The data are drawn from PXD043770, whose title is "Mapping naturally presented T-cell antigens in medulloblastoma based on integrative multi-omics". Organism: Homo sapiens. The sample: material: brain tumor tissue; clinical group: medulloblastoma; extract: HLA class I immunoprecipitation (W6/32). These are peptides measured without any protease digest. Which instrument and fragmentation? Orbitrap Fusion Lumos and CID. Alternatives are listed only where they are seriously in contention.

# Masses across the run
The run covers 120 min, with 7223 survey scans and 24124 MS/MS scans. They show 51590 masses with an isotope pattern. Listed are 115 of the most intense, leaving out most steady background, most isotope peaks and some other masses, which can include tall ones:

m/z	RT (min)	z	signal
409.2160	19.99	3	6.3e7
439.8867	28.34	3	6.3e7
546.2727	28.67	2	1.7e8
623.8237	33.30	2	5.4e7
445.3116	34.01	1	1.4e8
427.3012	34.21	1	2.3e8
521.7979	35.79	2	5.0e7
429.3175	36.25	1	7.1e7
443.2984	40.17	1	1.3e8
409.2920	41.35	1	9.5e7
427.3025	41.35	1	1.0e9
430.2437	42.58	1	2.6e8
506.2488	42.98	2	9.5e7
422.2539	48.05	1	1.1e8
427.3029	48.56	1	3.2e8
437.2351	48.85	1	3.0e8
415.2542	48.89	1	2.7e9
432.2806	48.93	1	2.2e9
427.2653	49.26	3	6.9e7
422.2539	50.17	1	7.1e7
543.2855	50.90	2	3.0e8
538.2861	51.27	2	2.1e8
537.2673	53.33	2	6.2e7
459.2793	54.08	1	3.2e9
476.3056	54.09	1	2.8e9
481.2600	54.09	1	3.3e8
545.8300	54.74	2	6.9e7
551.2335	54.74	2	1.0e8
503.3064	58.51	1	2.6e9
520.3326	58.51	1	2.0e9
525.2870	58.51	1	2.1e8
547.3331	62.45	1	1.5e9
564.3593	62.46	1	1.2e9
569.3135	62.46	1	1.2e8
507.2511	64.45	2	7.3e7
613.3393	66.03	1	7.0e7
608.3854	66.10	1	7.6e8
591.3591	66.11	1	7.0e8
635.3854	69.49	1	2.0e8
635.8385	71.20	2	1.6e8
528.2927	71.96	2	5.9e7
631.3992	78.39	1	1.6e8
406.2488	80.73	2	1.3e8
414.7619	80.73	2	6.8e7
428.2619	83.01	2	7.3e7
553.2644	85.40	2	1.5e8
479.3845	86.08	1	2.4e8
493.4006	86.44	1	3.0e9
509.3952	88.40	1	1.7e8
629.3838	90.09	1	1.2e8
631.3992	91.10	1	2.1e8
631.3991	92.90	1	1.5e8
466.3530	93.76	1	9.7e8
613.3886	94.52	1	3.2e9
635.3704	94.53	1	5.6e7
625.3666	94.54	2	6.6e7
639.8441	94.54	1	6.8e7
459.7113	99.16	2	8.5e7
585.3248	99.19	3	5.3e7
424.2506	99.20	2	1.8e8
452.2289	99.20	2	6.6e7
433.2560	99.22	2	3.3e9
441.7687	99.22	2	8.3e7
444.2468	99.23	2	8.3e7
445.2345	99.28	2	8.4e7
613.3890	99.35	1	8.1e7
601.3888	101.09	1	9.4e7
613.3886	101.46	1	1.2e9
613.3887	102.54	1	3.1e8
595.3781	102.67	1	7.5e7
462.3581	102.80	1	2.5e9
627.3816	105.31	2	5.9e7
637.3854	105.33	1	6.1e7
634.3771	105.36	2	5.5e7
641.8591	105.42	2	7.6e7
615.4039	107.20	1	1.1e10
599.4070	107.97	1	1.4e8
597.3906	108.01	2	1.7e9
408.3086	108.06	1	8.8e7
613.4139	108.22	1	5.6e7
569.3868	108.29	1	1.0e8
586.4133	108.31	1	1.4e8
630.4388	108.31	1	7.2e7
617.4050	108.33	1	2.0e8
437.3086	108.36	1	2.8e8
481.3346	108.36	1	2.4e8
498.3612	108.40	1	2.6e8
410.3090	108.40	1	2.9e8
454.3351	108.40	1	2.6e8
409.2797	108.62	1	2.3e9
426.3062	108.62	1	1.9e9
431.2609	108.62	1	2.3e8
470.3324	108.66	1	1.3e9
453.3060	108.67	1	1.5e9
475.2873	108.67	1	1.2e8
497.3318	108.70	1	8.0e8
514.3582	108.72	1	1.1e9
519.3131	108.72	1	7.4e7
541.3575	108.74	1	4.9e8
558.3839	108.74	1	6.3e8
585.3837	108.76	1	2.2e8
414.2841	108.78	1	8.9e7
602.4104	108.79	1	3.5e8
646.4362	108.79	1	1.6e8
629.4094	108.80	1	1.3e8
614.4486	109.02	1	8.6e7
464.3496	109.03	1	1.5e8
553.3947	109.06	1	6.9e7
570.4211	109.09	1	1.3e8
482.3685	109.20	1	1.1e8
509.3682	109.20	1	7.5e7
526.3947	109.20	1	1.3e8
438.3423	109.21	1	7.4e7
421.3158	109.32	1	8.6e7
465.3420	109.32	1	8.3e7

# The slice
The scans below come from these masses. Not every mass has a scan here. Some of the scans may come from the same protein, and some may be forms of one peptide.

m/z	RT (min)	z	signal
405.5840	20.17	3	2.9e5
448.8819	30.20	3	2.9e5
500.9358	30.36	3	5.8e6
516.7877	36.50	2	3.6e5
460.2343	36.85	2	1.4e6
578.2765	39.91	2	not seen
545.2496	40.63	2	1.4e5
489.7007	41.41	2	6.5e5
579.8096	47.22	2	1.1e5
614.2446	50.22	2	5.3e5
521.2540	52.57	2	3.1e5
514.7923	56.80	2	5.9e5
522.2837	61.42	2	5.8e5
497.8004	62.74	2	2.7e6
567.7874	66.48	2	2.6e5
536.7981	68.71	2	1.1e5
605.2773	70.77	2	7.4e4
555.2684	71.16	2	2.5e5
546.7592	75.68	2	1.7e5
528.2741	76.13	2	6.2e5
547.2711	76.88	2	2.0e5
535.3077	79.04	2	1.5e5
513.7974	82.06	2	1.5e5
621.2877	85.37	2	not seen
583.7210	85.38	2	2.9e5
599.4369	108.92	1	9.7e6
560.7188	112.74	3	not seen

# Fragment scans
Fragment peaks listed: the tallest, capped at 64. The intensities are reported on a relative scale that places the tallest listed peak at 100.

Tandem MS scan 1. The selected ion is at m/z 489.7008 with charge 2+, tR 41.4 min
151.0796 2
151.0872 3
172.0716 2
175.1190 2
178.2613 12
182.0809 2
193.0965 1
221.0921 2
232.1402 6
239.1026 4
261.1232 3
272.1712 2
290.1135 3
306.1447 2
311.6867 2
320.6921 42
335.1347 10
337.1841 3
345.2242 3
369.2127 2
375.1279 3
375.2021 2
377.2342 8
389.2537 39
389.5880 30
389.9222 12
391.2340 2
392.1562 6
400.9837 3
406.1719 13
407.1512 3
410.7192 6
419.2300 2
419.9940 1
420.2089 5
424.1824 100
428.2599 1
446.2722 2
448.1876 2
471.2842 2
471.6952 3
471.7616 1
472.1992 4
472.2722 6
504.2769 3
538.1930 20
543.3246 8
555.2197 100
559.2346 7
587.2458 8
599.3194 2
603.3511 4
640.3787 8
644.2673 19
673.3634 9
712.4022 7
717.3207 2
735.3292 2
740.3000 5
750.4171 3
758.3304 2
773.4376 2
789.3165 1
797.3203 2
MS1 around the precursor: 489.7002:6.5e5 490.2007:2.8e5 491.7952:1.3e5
Peptide matches:
- GNYGYGQGY (high)
From: Heterogeneous nuclear ribonucleoprotein D-like (HNRNPDL, O14979)
Annotation: y1 (182.0809), y2 (239.1026), y4 (424.1824), y5 (587.2458), y6 (644.2673), b2 (172.0716), b3 (335.1347), b4 (392.1562), b5 (555.2197), b7 (740.3000), b8 (797.3203), y2-H2O (221.0921), y4-H2O (406.1719), y4-NH3 (407.1512), b4-NH3 (375.1279), b5-NH3 (538.1930)

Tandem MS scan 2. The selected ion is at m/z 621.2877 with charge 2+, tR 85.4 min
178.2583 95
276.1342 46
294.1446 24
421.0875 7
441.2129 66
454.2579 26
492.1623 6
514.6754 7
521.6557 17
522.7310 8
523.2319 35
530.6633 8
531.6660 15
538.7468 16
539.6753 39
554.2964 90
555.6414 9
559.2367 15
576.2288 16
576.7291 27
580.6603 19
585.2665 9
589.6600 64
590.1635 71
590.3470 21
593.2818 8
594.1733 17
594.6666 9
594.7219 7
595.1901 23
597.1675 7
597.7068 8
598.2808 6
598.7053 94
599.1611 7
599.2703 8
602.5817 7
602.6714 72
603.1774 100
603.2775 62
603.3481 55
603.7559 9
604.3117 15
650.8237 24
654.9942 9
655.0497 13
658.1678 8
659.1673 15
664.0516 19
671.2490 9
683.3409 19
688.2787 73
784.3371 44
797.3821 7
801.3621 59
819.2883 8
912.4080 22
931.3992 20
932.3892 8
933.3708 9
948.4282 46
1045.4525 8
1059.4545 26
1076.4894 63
Peptide matches:
- SEIDNELFQF (high)
From: NEDD4-binding protein 2-like 2 (N4BP2L2, Q92802)
Annotation: y2 (294.1446), y3 (441.2129), y4 (554.2964), y5 (683.3409), y6 (797.3821), y7 (912.4080), b5 (559.2367), b6 (688.2787), b7 (801.3621), b8 (948.4282), b9 (1076.4894), y2-H2O (276.1342), b6-NH3 (671.2490), b7-NH3 (784.3371), b8-NH3 (931.3992), b9-NH3 (1059.4545)

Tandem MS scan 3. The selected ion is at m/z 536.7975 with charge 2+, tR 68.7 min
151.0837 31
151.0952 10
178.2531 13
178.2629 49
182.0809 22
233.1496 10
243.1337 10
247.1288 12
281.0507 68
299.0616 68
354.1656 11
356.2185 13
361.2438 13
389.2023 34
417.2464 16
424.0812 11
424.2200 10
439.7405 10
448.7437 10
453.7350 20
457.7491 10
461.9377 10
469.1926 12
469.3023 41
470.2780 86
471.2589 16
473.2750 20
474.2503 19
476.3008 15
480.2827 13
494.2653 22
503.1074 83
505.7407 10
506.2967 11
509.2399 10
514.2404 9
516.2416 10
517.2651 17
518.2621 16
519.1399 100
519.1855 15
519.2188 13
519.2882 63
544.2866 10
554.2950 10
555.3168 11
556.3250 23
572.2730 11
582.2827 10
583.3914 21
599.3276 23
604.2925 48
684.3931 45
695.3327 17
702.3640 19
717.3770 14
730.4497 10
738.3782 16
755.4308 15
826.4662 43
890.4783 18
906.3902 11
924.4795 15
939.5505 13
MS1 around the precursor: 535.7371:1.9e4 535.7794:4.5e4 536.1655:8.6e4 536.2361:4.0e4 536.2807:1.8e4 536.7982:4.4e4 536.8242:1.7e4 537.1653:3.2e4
Peptide matches:
- IEIISGAAALD (high)
From: ATP synthase F(1) complex subunit gamma, mitochondrial (ATP5F1C, P36542)
Annotation: y2 (247.1288), y4 (389.2023), y6 (517.2651), y7 (604.2925), y8 (717.3770), b2 (243.1337), b3 (356.2185), b4 (469.3023), b7 (684.3931), b8 (755.4308), b9 (826.4662), b10 (939.5505)

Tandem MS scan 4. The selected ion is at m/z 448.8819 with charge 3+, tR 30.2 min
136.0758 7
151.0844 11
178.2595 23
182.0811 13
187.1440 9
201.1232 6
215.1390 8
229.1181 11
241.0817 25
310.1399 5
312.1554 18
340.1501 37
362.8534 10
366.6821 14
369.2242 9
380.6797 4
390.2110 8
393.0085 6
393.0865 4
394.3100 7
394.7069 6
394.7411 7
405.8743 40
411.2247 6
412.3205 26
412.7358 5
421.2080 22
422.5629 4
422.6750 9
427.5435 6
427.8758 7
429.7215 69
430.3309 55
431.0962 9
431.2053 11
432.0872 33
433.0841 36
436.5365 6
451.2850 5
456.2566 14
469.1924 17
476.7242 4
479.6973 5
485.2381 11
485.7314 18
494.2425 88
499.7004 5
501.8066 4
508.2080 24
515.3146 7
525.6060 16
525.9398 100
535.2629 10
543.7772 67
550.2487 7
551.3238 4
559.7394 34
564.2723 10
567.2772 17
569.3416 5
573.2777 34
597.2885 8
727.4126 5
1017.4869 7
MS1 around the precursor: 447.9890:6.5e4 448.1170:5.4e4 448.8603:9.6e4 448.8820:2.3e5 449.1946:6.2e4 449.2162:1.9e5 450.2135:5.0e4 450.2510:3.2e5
Peptide matches:
- EEVEKYEKQY (high)
From: Interferon-induced GTP-binding protein Mx2 (MX2, P20592)
Annotation: y1 (182.0811), y2 (310.1399), y4 (567.2772), y6 2+ (429.7215), y7 2+ (494.2425), y8 2+ (543.7772), y8 3+ (362.8534), y3-NH3 (421.2080), y4-NH3 (550.2487), y7-H2O 2+ (485.2381), y7-NH3 2+ (485.7314), y8-NH3 2+ (535.2629), b2-H2O (241.0817), b3-H2O (340.1501), b4-H2O (469.1924), b5-H2O (597.2885), b6-H2O 2+ (380.6797), b8-H2O (1017.4869), b9-H2O 2+ (573.2777), int EV-CO (201.1232), int EV (229.1181), immonium Y (136.0758)

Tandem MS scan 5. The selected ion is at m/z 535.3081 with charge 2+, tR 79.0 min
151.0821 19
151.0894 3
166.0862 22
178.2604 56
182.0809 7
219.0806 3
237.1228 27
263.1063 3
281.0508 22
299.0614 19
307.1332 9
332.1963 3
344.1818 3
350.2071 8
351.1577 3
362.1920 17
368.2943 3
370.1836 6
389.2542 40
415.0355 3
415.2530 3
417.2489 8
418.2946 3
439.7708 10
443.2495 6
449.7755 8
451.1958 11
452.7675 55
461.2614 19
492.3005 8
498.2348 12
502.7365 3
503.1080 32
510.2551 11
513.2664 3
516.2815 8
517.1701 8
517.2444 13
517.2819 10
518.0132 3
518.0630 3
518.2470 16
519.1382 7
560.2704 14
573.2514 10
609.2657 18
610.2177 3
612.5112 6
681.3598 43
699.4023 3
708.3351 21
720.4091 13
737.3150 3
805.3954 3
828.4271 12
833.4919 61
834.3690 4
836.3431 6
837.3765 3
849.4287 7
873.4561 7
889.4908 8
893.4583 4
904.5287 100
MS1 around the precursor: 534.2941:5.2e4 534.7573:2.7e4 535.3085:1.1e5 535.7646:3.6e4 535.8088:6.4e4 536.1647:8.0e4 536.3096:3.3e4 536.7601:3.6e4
Peptide matches:
- KLFPYALAF (high)
From: N-alpha-acetyltransferase 15, NatA auxiliary subunit (NAA15, Q9BXJ9)
Annotation: y1 (166.0862), y2 (237.1228), y3 (350.2071), y6 (681.3598), y7 (828.4271), b3 (389.2542), b6 (720.4091), b7 (833.4919), b7 2+ (417.2489), b8 (904.5287), b8 2+ (452.7675), y3-H2O (332.1963), int PYALA (516.2815)

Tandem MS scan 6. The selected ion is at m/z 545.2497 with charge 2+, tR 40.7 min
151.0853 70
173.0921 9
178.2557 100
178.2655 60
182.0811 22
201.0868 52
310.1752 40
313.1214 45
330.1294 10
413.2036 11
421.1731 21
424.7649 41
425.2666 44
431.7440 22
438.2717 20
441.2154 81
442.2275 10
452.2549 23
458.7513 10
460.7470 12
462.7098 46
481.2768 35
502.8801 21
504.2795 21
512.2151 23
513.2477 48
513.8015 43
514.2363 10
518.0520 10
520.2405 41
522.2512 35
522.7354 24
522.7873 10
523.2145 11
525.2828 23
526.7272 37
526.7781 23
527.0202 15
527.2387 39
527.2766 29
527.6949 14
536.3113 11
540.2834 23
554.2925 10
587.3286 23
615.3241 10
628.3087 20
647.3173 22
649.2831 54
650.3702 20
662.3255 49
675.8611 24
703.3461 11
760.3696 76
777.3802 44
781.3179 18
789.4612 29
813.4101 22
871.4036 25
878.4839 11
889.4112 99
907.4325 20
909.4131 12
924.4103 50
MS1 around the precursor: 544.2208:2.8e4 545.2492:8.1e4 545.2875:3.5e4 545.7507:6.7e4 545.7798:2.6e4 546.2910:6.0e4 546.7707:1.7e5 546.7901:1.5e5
Peptide matches:
- AEEGYVKM[Oxidation]F (high)
From: Echinoderm microtubule-associated protein-like 1 (EML1, O00423)
Annotation: y2 (313.1214), y3 (441.2154), y4 (540.2834), y5 (703.3461), y6 (760.3696), y7 (889.4112), b2 (201.0868), b3 (330.1294), b6 (649.2831), b7 (777.3802), b8 (924.4103), b8 2+ (462.7098), y7-H2O (871.4036), a2 (173.0921), p-CH4SO 2+ (513.2477)

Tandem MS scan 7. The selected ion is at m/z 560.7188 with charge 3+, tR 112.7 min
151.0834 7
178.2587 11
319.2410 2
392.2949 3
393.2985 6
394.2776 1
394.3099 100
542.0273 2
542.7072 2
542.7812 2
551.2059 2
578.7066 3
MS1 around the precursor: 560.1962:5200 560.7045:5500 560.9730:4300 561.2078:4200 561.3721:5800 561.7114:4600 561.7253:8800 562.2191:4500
Peptide matches: unassigned

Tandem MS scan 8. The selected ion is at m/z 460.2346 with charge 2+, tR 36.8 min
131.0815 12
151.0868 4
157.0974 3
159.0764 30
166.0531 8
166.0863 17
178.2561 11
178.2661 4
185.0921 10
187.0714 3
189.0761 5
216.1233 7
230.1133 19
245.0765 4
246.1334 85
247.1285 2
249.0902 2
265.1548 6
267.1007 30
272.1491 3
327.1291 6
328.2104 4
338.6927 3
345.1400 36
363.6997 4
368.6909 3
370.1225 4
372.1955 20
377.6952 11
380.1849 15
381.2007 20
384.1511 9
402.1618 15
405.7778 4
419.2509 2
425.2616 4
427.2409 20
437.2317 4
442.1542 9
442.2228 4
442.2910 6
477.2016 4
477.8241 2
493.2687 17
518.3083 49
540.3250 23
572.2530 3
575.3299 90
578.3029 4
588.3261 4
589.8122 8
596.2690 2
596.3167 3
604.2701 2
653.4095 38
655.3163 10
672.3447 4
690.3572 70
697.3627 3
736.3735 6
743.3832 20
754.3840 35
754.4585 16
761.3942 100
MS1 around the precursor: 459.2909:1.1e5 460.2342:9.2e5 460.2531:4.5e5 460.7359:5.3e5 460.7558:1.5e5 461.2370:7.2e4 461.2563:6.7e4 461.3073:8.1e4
Peptide matches:
- SAADGPRVF (high)
From: Phenylalanine--tRNA ligase alpha subunit (FARSA, Q9Y285)
Annotation: y1 (166.0863), y2 (265.1548), y4 (518.3083), y5 (575.3299), y6 (690.3572), y7 (761.3942), y7 2+ (381.2007), b2 (159.0764), b3 (230.1133), b4 (345.1400), b5 (402.1618), b7 (655.3163), b8 (754.3840), b8 2+ (377.6952), y6-H2O (672.3447), y7-H2O (743.3832), y7-H2O 2+ (372.1955), b4-H2O (327.1291), b5-H2O (384.1511), b8-H2O (736.3735), b8-H2O 2+ (368.6909), a2 (131.0815), int AD (187.0714)

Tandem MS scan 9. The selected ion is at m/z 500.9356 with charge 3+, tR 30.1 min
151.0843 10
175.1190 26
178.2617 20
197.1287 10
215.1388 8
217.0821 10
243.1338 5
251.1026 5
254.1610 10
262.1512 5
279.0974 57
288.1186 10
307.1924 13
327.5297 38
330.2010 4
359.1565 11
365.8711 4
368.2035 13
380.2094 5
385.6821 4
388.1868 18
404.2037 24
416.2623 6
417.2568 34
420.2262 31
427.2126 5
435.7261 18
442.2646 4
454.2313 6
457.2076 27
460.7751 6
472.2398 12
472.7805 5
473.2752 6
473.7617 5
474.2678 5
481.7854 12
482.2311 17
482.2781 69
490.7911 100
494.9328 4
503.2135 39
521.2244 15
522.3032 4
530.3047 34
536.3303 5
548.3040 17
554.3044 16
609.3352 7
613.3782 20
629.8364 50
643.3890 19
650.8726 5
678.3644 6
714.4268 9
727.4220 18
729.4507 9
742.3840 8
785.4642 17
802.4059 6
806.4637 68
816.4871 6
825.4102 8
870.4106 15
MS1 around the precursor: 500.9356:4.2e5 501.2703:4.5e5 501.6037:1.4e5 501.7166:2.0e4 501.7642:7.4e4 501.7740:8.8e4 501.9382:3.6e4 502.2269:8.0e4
Peptide matches:
- EIYDPRNPVNKR (high)
From: Spliceosome-associated protein CWC27 homolog (CWC27, Q6UX04)
Annotation: y1 (175.1190), y3 (417.2568), y5 (613.3782), y5 2+ (307.1924), y6 (727.4220), y7 2+ (442.2646), y8 2+ (490.7911), y9 2+ (548.3040), y9 3+ (365.8711), y10 2+ (629.8364), y10 3+ (420.2262), b2 (243.1338), b4 (521.2244), y8-NH3 2+ (482.2781), b3-H2O (388.1868), b4-H2O (503.2135), b7-H2O (870.4106), a2 (215.1388), p-H2O 3+ (494.9328), int PV (197.1287), int YD-CO (251.1026), int PR (254.1610), int YD (279.0974), int PRN (368.2035), int PRNPVN (678.3644)

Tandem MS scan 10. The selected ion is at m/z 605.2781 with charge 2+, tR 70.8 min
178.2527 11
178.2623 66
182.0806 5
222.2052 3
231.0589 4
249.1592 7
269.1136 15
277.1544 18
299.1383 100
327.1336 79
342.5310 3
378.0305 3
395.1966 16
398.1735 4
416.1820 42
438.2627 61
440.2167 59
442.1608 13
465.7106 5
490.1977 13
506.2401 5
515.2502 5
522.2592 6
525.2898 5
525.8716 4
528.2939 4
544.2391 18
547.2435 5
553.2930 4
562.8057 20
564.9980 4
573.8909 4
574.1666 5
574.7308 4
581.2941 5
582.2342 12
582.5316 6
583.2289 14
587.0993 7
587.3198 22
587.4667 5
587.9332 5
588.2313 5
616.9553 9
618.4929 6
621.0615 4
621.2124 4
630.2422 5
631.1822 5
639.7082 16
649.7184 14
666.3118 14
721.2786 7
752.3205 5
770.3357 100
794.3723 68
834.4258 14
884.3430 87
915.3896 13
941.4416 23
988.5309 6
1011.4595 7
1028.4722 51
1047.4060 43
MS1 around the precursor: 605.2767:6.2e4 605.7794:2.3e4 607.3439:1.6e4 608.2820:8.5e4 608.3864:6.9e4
Peptide matches:
- YIYPEQFSY (high)
From: General transcription and DNA repair factor IIH helicase subunit XPD (ERCC2, P18074)
Annotation: y1 (182.0806), y2 (269.1136), y3 (416.1820), y4 (544.2391), y6 (770.3357), b2 (277.1544), b3 (440.2167), b5 (666.3118), b6 (794.3723), b7 (941.4416), b8 (1028.4722), y3-H2O (398.1735), y6-H2O (752.3205), y7-H2O (915.3896), a2 (249.1592)

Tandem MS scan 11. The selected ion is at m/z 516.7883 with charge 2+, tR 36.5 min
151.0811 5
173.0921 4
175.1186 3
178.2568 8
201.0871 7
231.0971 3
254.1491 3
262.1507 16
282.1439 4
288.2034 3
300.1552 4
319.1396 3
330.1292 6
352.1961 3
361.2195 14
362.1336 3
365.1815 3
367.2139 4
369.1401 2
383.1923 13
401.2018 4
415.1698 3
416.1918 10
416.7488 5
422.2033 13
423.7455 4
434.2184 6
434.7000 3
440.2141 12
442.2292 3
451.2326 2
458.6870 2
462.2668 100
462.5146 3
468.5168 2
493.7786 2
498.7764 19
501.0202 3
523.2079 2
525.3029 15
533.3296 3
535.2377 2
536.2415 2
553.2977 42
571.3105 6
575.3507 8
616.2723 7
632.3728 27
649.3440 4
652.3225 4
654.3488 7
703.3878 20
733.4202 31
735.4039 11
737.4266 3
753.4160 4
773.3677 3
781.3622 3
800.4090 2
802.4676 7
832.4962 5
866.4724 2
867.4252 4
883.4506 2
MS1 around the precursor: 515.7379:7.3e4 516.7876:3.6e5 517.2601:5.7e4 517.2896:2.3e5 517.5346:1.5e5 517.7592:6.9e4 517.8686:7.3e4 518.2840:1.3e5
Peptide matches:
- EAVTGITVSR (high)
From: Protein FAN (NSMAF, Q92636)
Annotation: y1 (175.1186), y2 (262.1507), y3 (361.2195), y4 (462.2668), y5 (575.3507), y6 (632.3728), y7 (733.4202), y7 2+ (367.2139), y8 (832.4962), y8 2+ (416.7488), b2 (201.0871), b3 (300.1552), b4 (401.2018), b6 (571.3105), b3-H2O (282.1439), b4-H2O (383.1923), b5-H2O (440.2141), b6-H2O (553.2977), b7-H2O (654.3488), b8-H2O (753.4160), a2 (173.0921)

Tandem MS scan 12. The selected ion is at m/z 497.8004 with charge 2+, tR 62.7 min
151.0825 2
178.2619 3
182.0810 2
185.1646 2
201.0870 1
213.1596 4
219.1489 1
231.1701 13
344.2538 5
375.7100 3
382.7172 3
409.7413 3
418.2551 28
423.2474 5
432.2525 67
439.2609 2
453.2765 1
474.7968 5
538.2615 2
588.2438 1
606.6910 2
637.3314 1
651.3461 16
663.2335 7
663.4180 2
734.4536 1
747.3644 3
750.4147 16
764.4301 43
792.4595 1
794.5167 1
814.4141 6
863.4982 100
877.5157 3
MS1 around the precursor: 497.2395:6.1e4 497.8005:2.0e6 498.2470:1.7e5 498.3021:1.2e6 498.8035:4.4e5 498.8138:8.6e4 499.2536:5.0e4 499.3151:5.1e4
Peptide matches:
- AESHIILVL (high)
From: Dolichyl-diphosphooligosaccharide--protein glycosyltransferase subunit TUSC3 (TUSC3, Q13454)
Annotation: y2 (231.1701), y3 (344.2538), y7 (794.5167), b2 (201.0870), b5 (538.2615), b6 (651.3461), b7 (764.4301), b7 2+ (382.7172), b8 (863.4982), b8 2+ (432.2525), y2-H2O (213.1596), y8-H2O 2+ (453.2765), b8-H2O 2+ (423.2474)

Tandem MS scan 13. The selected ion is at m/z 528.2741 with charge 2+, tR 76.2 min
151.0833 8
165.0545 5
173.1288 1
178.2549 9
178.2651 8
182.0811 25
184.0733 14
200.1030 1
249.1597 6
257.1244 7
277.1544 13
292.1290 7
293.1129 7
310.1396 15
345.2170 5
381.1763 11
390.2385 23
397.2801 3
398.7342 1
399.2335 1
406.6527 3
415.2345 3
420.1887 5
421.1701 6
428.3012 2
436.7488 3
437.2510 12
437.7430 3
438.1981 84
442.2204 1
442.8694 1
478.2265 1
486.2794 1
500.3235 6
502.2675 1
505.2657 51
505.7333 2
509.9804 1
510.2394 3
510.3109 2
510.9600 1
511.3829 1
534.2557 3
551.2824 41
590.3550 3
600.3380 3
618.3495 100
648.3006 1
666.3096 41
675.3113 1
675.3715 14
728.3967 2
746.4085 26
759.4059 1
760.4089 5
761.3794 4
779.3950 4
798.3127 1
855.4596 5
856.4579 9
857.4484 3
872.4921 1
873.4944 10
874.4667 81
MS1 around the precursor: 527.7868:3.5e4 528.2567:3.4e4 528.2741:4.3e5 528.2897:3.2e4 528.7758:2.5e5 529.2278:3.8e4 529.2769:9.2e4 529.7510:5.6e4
Peptide matches:
- YIDLGALAGY (medium)
- YILDGALAGY (very low)
From: Mitogen-activated protein kinase kinase kinase 8 (MAP3K8, P41279), if the peptide is right
Annotation, taking the likeliest candidate: y1 (182.0811), y3 (310.1396), y6 (551.2824), y8 (779.3950), b2 (277.1544), b4 (505.2657), b7 (746.4085), b9 (874.4667), y3-H2O (292.1290), y8-H2O (761.3794), b7-H2O (728.3967), b9-H2O (856.4579), a2 (249.1597)

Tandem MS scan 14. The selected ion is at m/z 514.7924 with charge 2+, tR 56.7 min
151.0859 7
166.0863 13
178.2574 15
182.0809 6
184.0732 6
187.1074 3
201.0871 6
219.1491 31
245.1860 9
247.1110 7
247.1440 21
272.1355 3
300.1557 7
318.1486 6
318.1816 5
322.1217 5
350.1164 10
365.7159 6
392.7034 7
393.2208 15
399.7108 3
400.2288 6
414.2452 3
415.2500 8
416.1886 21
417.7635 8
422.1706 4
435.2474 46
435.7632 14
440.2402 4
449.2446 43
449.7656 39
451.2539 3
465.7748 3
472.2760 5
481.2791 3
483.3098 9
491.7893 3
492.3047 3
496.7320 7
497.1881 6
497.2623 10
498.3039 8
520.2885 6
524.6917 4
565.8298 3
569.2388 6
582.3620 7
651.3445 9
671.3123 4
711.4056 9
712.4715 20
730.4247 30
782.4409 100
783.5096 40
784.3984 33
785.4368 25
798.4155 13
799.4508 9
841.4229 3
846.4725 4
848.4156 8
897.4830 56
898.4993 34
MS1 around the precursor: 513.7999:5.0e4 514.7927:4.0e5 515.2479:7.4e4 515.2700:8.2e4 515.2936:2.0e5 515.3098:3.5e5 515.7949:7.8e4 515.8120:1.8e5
Peptide matches:
- FVAESHIIL (high)
From: Dolichyl-diphosphooligosaccharide--protein glycosyltransferase subunit TUSC3 (TUSC3, Q13454)
Annotation: y2 (245.1860), y5 (582.3620), y6 (711.4056), y7 (782.4409), b2 (247.1440), b3 (318.1816), b6 (671.3123), b7 (784.3984), b7 2+ (392.7034), b8 (897.4830), b8 2+ (449.2446), b8-H2O 2+ (440.2402), a2 (219.1491), int VAE (300.1557)
Likely also present: VM[Oxidation]APRTLLL, 2+, precursor 515.31. Ions: b2 (247.1110), b3 (318.1486), y6 (712.4715), y7 (783.5096), b7 (785.4368)

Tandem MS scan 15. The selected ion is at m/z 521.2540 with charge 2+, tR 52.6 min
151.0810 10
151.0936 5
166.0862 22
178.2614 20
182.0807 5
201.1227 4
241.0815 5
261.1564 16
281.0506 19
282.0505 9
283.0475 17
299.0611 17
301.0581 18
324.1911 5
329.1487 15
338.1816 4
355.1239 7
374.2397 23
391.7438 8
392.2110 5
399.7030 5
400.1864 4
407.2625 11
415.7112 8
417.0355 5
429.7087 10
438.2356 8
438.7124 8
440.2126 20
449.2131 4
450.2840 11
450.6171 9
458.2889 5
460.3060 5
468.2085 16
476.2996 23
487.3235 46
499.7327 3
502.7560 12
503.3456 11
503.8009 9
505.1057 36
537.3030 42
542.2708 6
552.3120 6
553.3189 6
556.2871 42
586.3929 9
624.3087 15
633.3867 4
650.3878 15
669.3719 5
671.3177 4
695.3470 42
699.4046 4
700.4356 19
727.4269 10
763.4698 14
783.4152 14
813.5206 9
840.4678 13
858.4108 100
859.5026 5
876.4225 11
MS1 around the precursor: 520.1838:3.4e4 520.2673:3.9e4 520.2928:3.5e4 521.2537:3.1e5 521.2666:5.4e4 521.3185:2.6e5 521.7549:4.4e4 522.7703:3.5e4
Peptide matches:
- EEGGIRAYF (high)
From: Testis-specific Y-encoded-like protein 2 (TSPYL2, Q9H2G4)
Annotation: y1 (166.0862), y2 (329.1487), y3 (400.1864), y4 (556.2871), y5 (669.3719), y7 (783.4152), y7 2+ (392.2110), b8 (876.4225), b8 2+ (438.7124), b2-H2O (241.0815), b4-H2O (355.1239), b5-H2O (468.2085), b6-H2O (624.3087), b7-H2O (695.3470), b8-H2O (858.4108), b8-H2O 2+ (429.7087)

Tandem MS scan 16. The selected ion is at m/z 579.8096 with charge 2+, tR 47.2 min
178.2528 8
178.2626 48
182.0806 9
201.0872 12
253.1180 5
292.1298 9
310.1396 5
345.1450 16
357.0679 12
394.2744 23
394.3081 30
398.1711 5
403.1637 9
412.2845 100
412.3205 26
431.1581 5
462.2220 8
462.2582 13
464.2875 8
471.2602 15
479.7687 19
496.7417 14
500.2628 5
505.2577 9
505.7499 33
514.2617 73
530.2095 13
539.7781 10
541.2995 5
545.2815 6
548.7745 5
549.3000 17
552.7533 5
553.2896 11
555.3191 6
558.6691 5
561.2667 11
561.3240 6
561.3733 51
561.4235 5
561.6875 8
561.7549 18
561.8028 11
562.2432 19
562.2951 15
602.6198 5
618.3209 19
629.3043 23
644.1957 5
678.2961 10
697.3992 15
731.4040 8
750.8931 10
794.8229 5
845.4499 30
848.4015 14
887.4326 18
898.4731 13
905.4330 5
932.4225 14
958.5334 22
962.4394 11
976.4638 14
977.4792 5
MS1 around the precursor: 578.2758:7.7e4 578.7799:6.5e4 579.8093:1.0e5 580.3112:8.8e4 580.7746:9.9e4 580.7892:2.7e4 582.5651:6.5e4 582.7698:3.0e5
Peptide matches:
- AELNLRSNEL (high)
From: Ribonuclease inhibitor (RNH1, P13489)
Annotation: y4 (462.2220), y5 (618.3209), y6 (731.4040), y7 (845.4499), y8 (958.5334), y8 2+ (479.7687), b2 (201.0872), b5 (541.2995), b6 (697.3992), b8 (898.4731), b9 2+ (514.2617), y8-NH3 2+ (471.2602), b9-H2O 2+ (505.2577), b9-NH3 2+ (505.7499)

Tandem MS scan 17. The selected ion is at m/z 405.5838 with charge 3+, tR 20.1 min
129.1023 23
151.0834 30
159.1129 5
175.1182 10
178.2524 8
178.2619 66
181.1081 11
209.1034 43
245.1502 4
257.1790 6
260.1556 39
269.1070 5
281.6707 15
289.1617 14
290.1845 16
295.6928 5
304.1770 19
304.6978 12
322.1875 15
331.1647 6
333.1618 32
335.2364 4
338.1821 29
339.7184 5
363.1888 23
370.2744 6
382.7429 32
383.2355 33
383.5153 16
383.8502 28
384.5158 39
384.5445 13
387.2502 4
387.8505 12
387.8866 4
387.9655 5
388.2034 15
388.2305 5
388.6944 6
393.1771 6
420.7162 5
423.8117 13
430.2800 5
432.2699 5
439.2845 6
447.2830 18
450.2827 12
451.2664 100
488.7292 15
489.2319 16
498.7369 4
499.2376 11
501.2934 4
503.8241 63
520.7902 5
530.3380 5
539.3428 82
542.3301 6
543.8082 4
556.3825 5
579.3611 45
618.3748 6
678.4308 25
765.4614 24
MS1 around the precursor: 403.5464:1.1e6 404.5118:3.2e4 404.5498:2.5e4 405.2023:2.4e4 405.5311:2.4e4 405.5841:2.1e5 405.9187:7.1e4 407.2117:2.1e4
Peptide matches:
- HAIKSVKIYR (high)
From: Coatomer subunit beta (COPB1, P53618)
Annotation: y1 (175.1182), y2 (338.1821), y3 (451.2664), y4 (579.3611), y4 2+ (290.1845), y5 (678.4308), y5 2+ (339.7184), y6 (765.4614), y6 2+ (383.2355), y7 2+ (447.2830), y8 2+ (503.8241), y9 2+ (539.3428), b2 (209.1034), b3 (322.1875), b4 (450.2827), b7 2+ (382.7429), b8 2+ (439.2845), y4-NH3 2+ (281.6707), y9-H2O 2+ (530.3380), b3-H2O (304.1770), b4-H2O (432.2699), b5-H2O 2+ (260.1556), b6-H2O (618.3748), b8-H2O 2+ (430.2800), a2 (181.1081)

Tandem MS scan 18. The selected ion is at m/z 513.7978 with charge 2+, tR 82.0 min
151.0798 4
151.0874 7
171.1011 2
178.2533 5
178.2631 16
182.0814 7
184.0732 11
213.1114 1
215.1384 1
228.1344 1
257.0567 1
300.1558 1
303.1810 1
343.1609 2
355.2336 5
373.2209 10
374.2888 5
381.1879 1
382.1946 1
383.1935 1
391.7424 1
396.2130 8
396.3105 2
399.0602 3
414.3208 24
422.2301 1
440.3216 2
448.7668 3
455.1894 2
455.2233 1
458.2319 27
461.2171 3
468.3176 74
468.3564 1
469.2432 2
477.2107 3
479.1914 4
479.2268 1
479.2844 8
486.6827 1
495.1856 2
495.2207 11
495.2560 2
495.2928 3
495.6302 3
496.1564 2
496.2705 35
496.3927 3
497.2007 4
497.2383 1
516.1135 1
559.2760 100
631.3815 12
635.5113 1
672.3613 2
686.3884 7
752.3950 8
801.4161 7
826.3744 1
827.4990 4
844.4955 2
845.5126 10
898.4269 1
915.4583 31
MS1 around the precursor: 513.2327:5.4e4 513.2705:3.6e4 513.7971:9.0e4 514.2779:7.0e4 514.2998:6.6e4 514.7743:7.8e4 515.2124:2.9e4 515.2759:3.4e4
Peptide matches:
- AVLAIYTIY (high)
From: Coatomer subunit beta (COPB1, P53618)
Annotation: y1 (182.0814), y3 (396.2130), y4 (559.2760), y5 (672.3613), b4 (355.2336), b5 (468.3176), b6 (631.3815), b8 (845.5126), b8-H2O (827.4990), a5 (440.3216), int TI (215.1384)

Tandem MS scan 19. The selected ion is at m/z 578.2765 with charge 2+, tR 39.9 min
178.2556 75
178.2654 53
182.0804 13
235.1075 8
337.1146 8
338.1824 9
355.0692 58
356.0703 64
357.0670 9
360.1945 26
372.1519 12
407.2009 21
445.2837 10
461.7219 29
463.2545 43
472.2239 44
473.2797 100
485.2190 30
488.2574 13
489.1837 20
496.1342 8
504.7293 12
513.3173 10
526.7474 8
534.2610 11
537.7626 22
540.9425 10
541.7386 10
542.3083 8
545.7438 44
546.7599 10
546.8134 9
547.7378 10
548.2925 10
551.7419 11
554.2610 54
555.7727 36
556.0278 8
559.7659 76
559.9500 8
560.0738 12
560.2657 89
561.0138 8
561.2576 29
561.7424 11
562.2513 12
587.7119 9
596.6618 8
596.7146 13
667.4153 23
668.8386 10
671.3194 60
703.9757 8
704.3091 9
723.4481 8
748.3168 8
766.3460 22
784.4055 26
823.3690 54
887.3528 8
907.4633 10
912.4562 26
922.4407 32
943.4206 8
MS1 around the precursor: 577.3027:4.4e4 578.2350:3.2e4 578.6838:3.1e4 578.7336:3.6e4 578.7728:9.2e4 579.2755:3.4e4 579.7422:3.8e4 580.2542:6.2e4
Peptide matches:
- NEQLSVM[Oxidation]RY (high)
From: Echinoderm microtubule-associated protein-like 1 (EML1, O00423) (or a close relative)
Annotation: y1 (182.0804), y2 (338.1824), y3 (485.2190), y5 (671.3194), y6 (784.4055), y7 (912.4562), b3 (372.1519), b5-H2O (554.2610)

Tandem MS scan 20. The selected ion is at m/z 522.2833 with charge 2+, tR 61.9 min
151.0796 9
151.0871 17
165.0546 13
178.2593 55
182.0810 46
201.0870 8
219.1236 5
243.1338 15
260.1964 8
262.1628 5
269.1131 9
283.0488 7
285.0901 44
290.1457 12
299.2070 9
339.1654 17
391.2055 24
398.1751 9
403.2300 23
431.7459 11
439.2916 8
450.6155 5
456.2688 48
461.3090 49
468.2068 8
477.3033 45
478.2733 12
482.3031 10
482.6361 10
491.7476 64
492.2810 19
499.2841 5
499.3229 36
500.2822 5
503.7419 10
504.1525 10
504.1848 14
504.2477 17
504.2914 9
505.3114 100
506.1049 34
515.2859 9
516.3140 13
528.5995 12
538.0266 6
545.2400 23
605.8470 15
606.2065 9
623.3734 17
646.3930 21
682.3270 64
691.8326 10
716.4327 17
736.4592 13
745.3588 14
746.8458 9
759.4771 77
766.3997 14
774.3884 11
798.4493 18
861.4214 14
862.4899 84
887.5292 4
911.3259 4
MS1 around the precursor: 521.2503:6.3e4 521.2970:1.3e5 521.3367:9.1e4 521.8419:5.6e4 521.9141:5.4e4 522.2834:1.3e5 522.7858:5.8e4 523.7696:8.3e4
Peptide matches:
- KAVSLFLCY (high)
From: Interferon alpha-inducible protein 6 (IFI6, P09912)
Annotation: y1 (182.0810), y2 (285.0901), y3 (398.1751), y4 (545.2400), y6 (745.3588), b3 (299.2070), b5 (499.3229), b6 (646.3930), b7 (759.4771), b8 (862.4899), b8 2+ (431.7459), b5-NH3 (482.3031)

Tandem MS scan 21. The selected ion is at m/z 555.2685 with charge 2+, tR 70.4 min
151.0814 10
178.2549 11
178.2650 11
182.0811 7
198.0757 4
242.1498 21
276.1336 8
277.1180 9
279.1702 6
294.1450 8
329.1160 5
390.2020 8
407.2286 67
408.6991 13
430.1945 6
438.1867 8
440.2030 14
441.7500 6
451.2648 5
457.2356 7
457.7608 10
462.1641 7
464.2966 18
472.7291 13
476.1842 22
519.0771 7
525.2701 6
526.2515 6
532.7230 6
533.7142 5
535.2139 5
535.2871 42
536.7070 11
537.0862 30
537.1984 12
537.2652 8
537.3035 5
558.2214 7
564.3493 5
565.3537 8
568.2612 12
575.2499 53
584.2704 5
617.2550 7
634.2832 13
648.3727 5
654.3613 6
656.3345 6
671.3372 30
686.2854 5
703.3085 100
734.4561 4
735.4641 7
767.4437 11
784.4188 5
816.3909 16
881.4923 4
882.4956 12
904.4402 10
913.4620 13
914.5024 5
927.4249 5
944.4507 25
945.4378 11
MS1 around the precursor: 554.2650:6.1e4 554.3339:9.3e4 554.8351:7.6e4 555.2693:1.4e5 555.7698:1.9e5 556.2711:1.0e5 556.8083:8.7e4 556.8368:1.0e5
Peptide matches:
- AENM[Oxidation]IQLQF (high)
From: Interferon-induced GTP-binding protein Mx2 (MX2, P20592)
Annotation: y2 (294.1450), y3 (407.2286), y4 (535.2871), y5 (648.3727), b4 (462.1641), b5 (575.2499), b6 (703.3085), b7 (816.3909), b8 (944.4507), y2-H2O (276.1336), y2-NH3 (277.1180), y3-NH3 (390.2020), b5-NH3 (558.2214), b6-NH3 (686.2854), b8-NH3 (927.4249), int IQ (242.1498)

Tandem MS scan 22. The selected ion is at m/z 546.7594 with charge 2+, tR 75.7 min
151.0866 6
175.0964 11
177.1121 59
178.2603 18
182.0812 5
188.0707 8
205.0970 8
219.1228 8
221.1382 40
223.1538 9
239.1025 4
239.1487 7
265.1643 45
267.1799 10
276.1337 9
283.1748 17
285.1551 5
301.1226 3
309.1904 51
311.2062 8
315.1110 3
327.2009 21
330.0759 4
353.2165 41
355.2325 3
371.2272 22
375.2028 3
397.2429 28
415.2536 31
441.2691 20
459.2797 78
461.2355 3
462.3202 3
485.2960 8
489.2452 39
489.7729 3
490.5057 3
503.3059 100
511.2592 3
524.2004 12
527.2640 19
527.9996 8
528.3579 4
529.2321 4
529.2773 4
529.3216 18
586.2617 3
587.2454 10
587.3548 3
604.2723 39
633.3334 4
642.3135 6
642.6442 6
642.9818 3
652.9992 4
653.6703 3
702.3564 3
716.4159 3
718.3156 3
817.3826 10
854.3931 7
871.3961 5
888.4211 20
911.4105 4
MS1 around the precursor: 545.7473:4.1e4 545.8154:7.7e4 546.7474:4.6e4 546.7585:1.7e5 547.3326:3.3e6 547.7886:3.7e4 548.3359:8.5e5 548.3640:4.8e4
Peptide matches:
- GEGFNVNVAW (high)
From: Histone deacetylase 7 (HDAC7, Q8WUI4)
Annotation: y1 (205.0970), y2 (276.1337), y3 (375.2028), y4 (489.2452), y6 (702.3564), b6 (604.2723), b7 (718.3156), b8 (817.3826), b9 (888.4211), b6-H2O (586.2617), b6-NH3 (587.2454), b9-NH3 (871.3961)

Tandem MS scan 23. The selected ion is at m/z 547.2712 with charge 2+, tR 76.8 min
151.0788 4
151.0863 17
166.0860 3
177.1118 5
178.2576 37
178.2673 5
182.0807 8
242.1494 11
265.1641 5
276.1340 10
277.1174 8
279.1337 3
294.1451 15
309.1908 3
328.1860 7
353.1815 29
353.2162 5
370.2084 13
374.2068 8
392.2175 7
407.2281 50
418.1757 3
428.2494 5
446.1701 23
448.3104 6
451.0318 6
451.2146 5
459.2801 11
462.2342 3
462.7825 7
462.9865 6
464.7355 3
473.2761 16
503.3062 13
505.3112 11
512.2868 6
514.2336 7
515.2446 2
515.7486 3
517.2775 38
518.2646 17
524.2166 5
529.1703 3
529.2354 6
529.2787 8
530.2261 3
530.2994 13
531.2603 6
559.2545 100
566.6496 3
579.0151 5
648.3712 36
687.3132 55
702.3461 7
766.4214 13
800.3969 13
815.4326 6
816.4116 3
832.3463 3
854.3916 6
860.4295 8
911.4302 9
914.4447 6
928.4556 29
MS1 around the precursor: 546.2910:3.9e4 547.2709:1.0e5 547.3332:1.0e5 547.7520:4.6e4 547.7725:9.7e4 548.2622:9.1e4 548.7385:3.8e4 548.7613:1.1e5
Relative to scan 21, the neutral mass is about 15.99 Da lighter. Shared peaks include scan 21's y2, y3 and y5. Shifted by that mass: scan 21's b4 to 446.1701, b5 to 559.2545, b6 to 687.3132, b7 to 800.3969, b8 to 928.4556.
Peptide matches:
- AENMIQLQF (high)
From: Interferon-induced GTP-binding protein Mx2 (MX2, P20592)
Annotation: y1 (166.0860), y2 (294.1451), y3 (407.2281), y5 (648.3712), b4 (446.1701), b5 (559.2545), b6 (687.3132), b7 (800.3969), b8 (928.4556), y2-H2O (276.1340), y2-NH3 (277.1174), y4-H2O (517.2775), y4-NH3 (518.2646), b8-NH3 (911.4302), a4 (418.1757), a5 (531.2603), int IQ (242.1494), int QLQ (370.2084)

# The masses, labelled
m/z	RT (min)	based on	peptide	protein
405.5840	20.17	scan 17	HAIKSVKIYR	COPB1
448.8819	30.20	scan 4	EEVEKYEKQY	MX2
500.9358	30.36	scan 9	EIYDPRNPVNKR	CWC27
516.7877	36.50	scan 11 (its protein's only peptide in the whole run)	EAVTGITVSR	NSMAF (rests on one peptide)
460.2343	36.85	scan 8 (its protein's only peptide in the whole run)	SAADGPRVF	FARSA (rests on one peptide)
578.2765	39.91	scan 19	NEQLSVM[Oxidation]RY	EML1 (or a close relative)
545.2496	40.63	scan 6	AEEGYVKM[Oxidation]F	EML1
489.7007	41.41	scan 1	GNYGYGQGY	HNRNPDL
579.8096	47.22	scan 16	AELNLRSNEL	RNH1
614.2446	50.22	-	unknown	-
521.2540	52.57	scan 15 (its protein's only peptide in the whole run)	EEGGIRAYF	TSPYL2 (rests on one peptide)
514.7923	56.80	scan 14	FVAESHIIL	TUSC3
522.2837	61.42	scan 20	KAVSLFLCY	IFI6
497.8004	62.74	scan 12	AESHIILVL	TUSC3
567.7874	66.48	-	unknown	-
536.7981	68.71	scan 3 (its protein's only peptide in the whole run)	IEIISGAAALD	ATP5F1C (rests on one peptide)
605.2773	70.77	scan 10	YIYPEQFSY	ERCC2
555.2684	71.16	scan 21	AENM[Oxidation]IQLQF	MX2
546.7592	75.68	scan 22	GEGFNVNVAW	HDAC7
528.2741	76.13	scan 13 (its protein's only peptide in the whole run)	YIDLGALAGY (uncertain)	MAP3K8, if the peptide is right (rests on one peptide)
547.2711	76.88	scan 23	AENMIQLQF	MX2
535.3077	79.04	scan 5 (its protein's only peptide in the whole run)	KLFPYALAF	NAA15 (rests on one peptide)
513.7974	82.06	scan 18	AVLAIYTIY	COPB1
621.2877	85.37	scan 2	SEIDNELFQF	N4BP2L2
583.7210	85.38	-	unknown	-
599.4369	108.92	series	probably an ethoxylated polymer, one of a series with steps of C2H4O	-
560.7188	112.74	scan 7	unknown	-

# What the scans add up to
- Scans 4, 21 and 23: 2 peptides of Interferon-induced GTP-binding protein Mx2 (MX2, P20592). These scans cover residues 478-487 and 564-572 of its 715 residues.
- Scans 6 and 19: 2 peptides of Echinoderm microtubule-associated protein-like 1 (EML1, O00423). These scans cover residues 182-190 and 626-634 of its 815 residues. 1 of the peptides could also come from a close relative.
- Scans 12 and 14: 2 peptides of Dolichyl-diphosphooligosaccharide--protein glycosyltransferase subunit TUSC3 (TUSC3, Q13454). These scans cover residues 277-287 of its 348 residues.
- Scans 17 and 18: 2 peptides of Coatomer subunit beta (COPB1, P53618). These scans cover residues 155-163 and 447-456 of its 953 residues.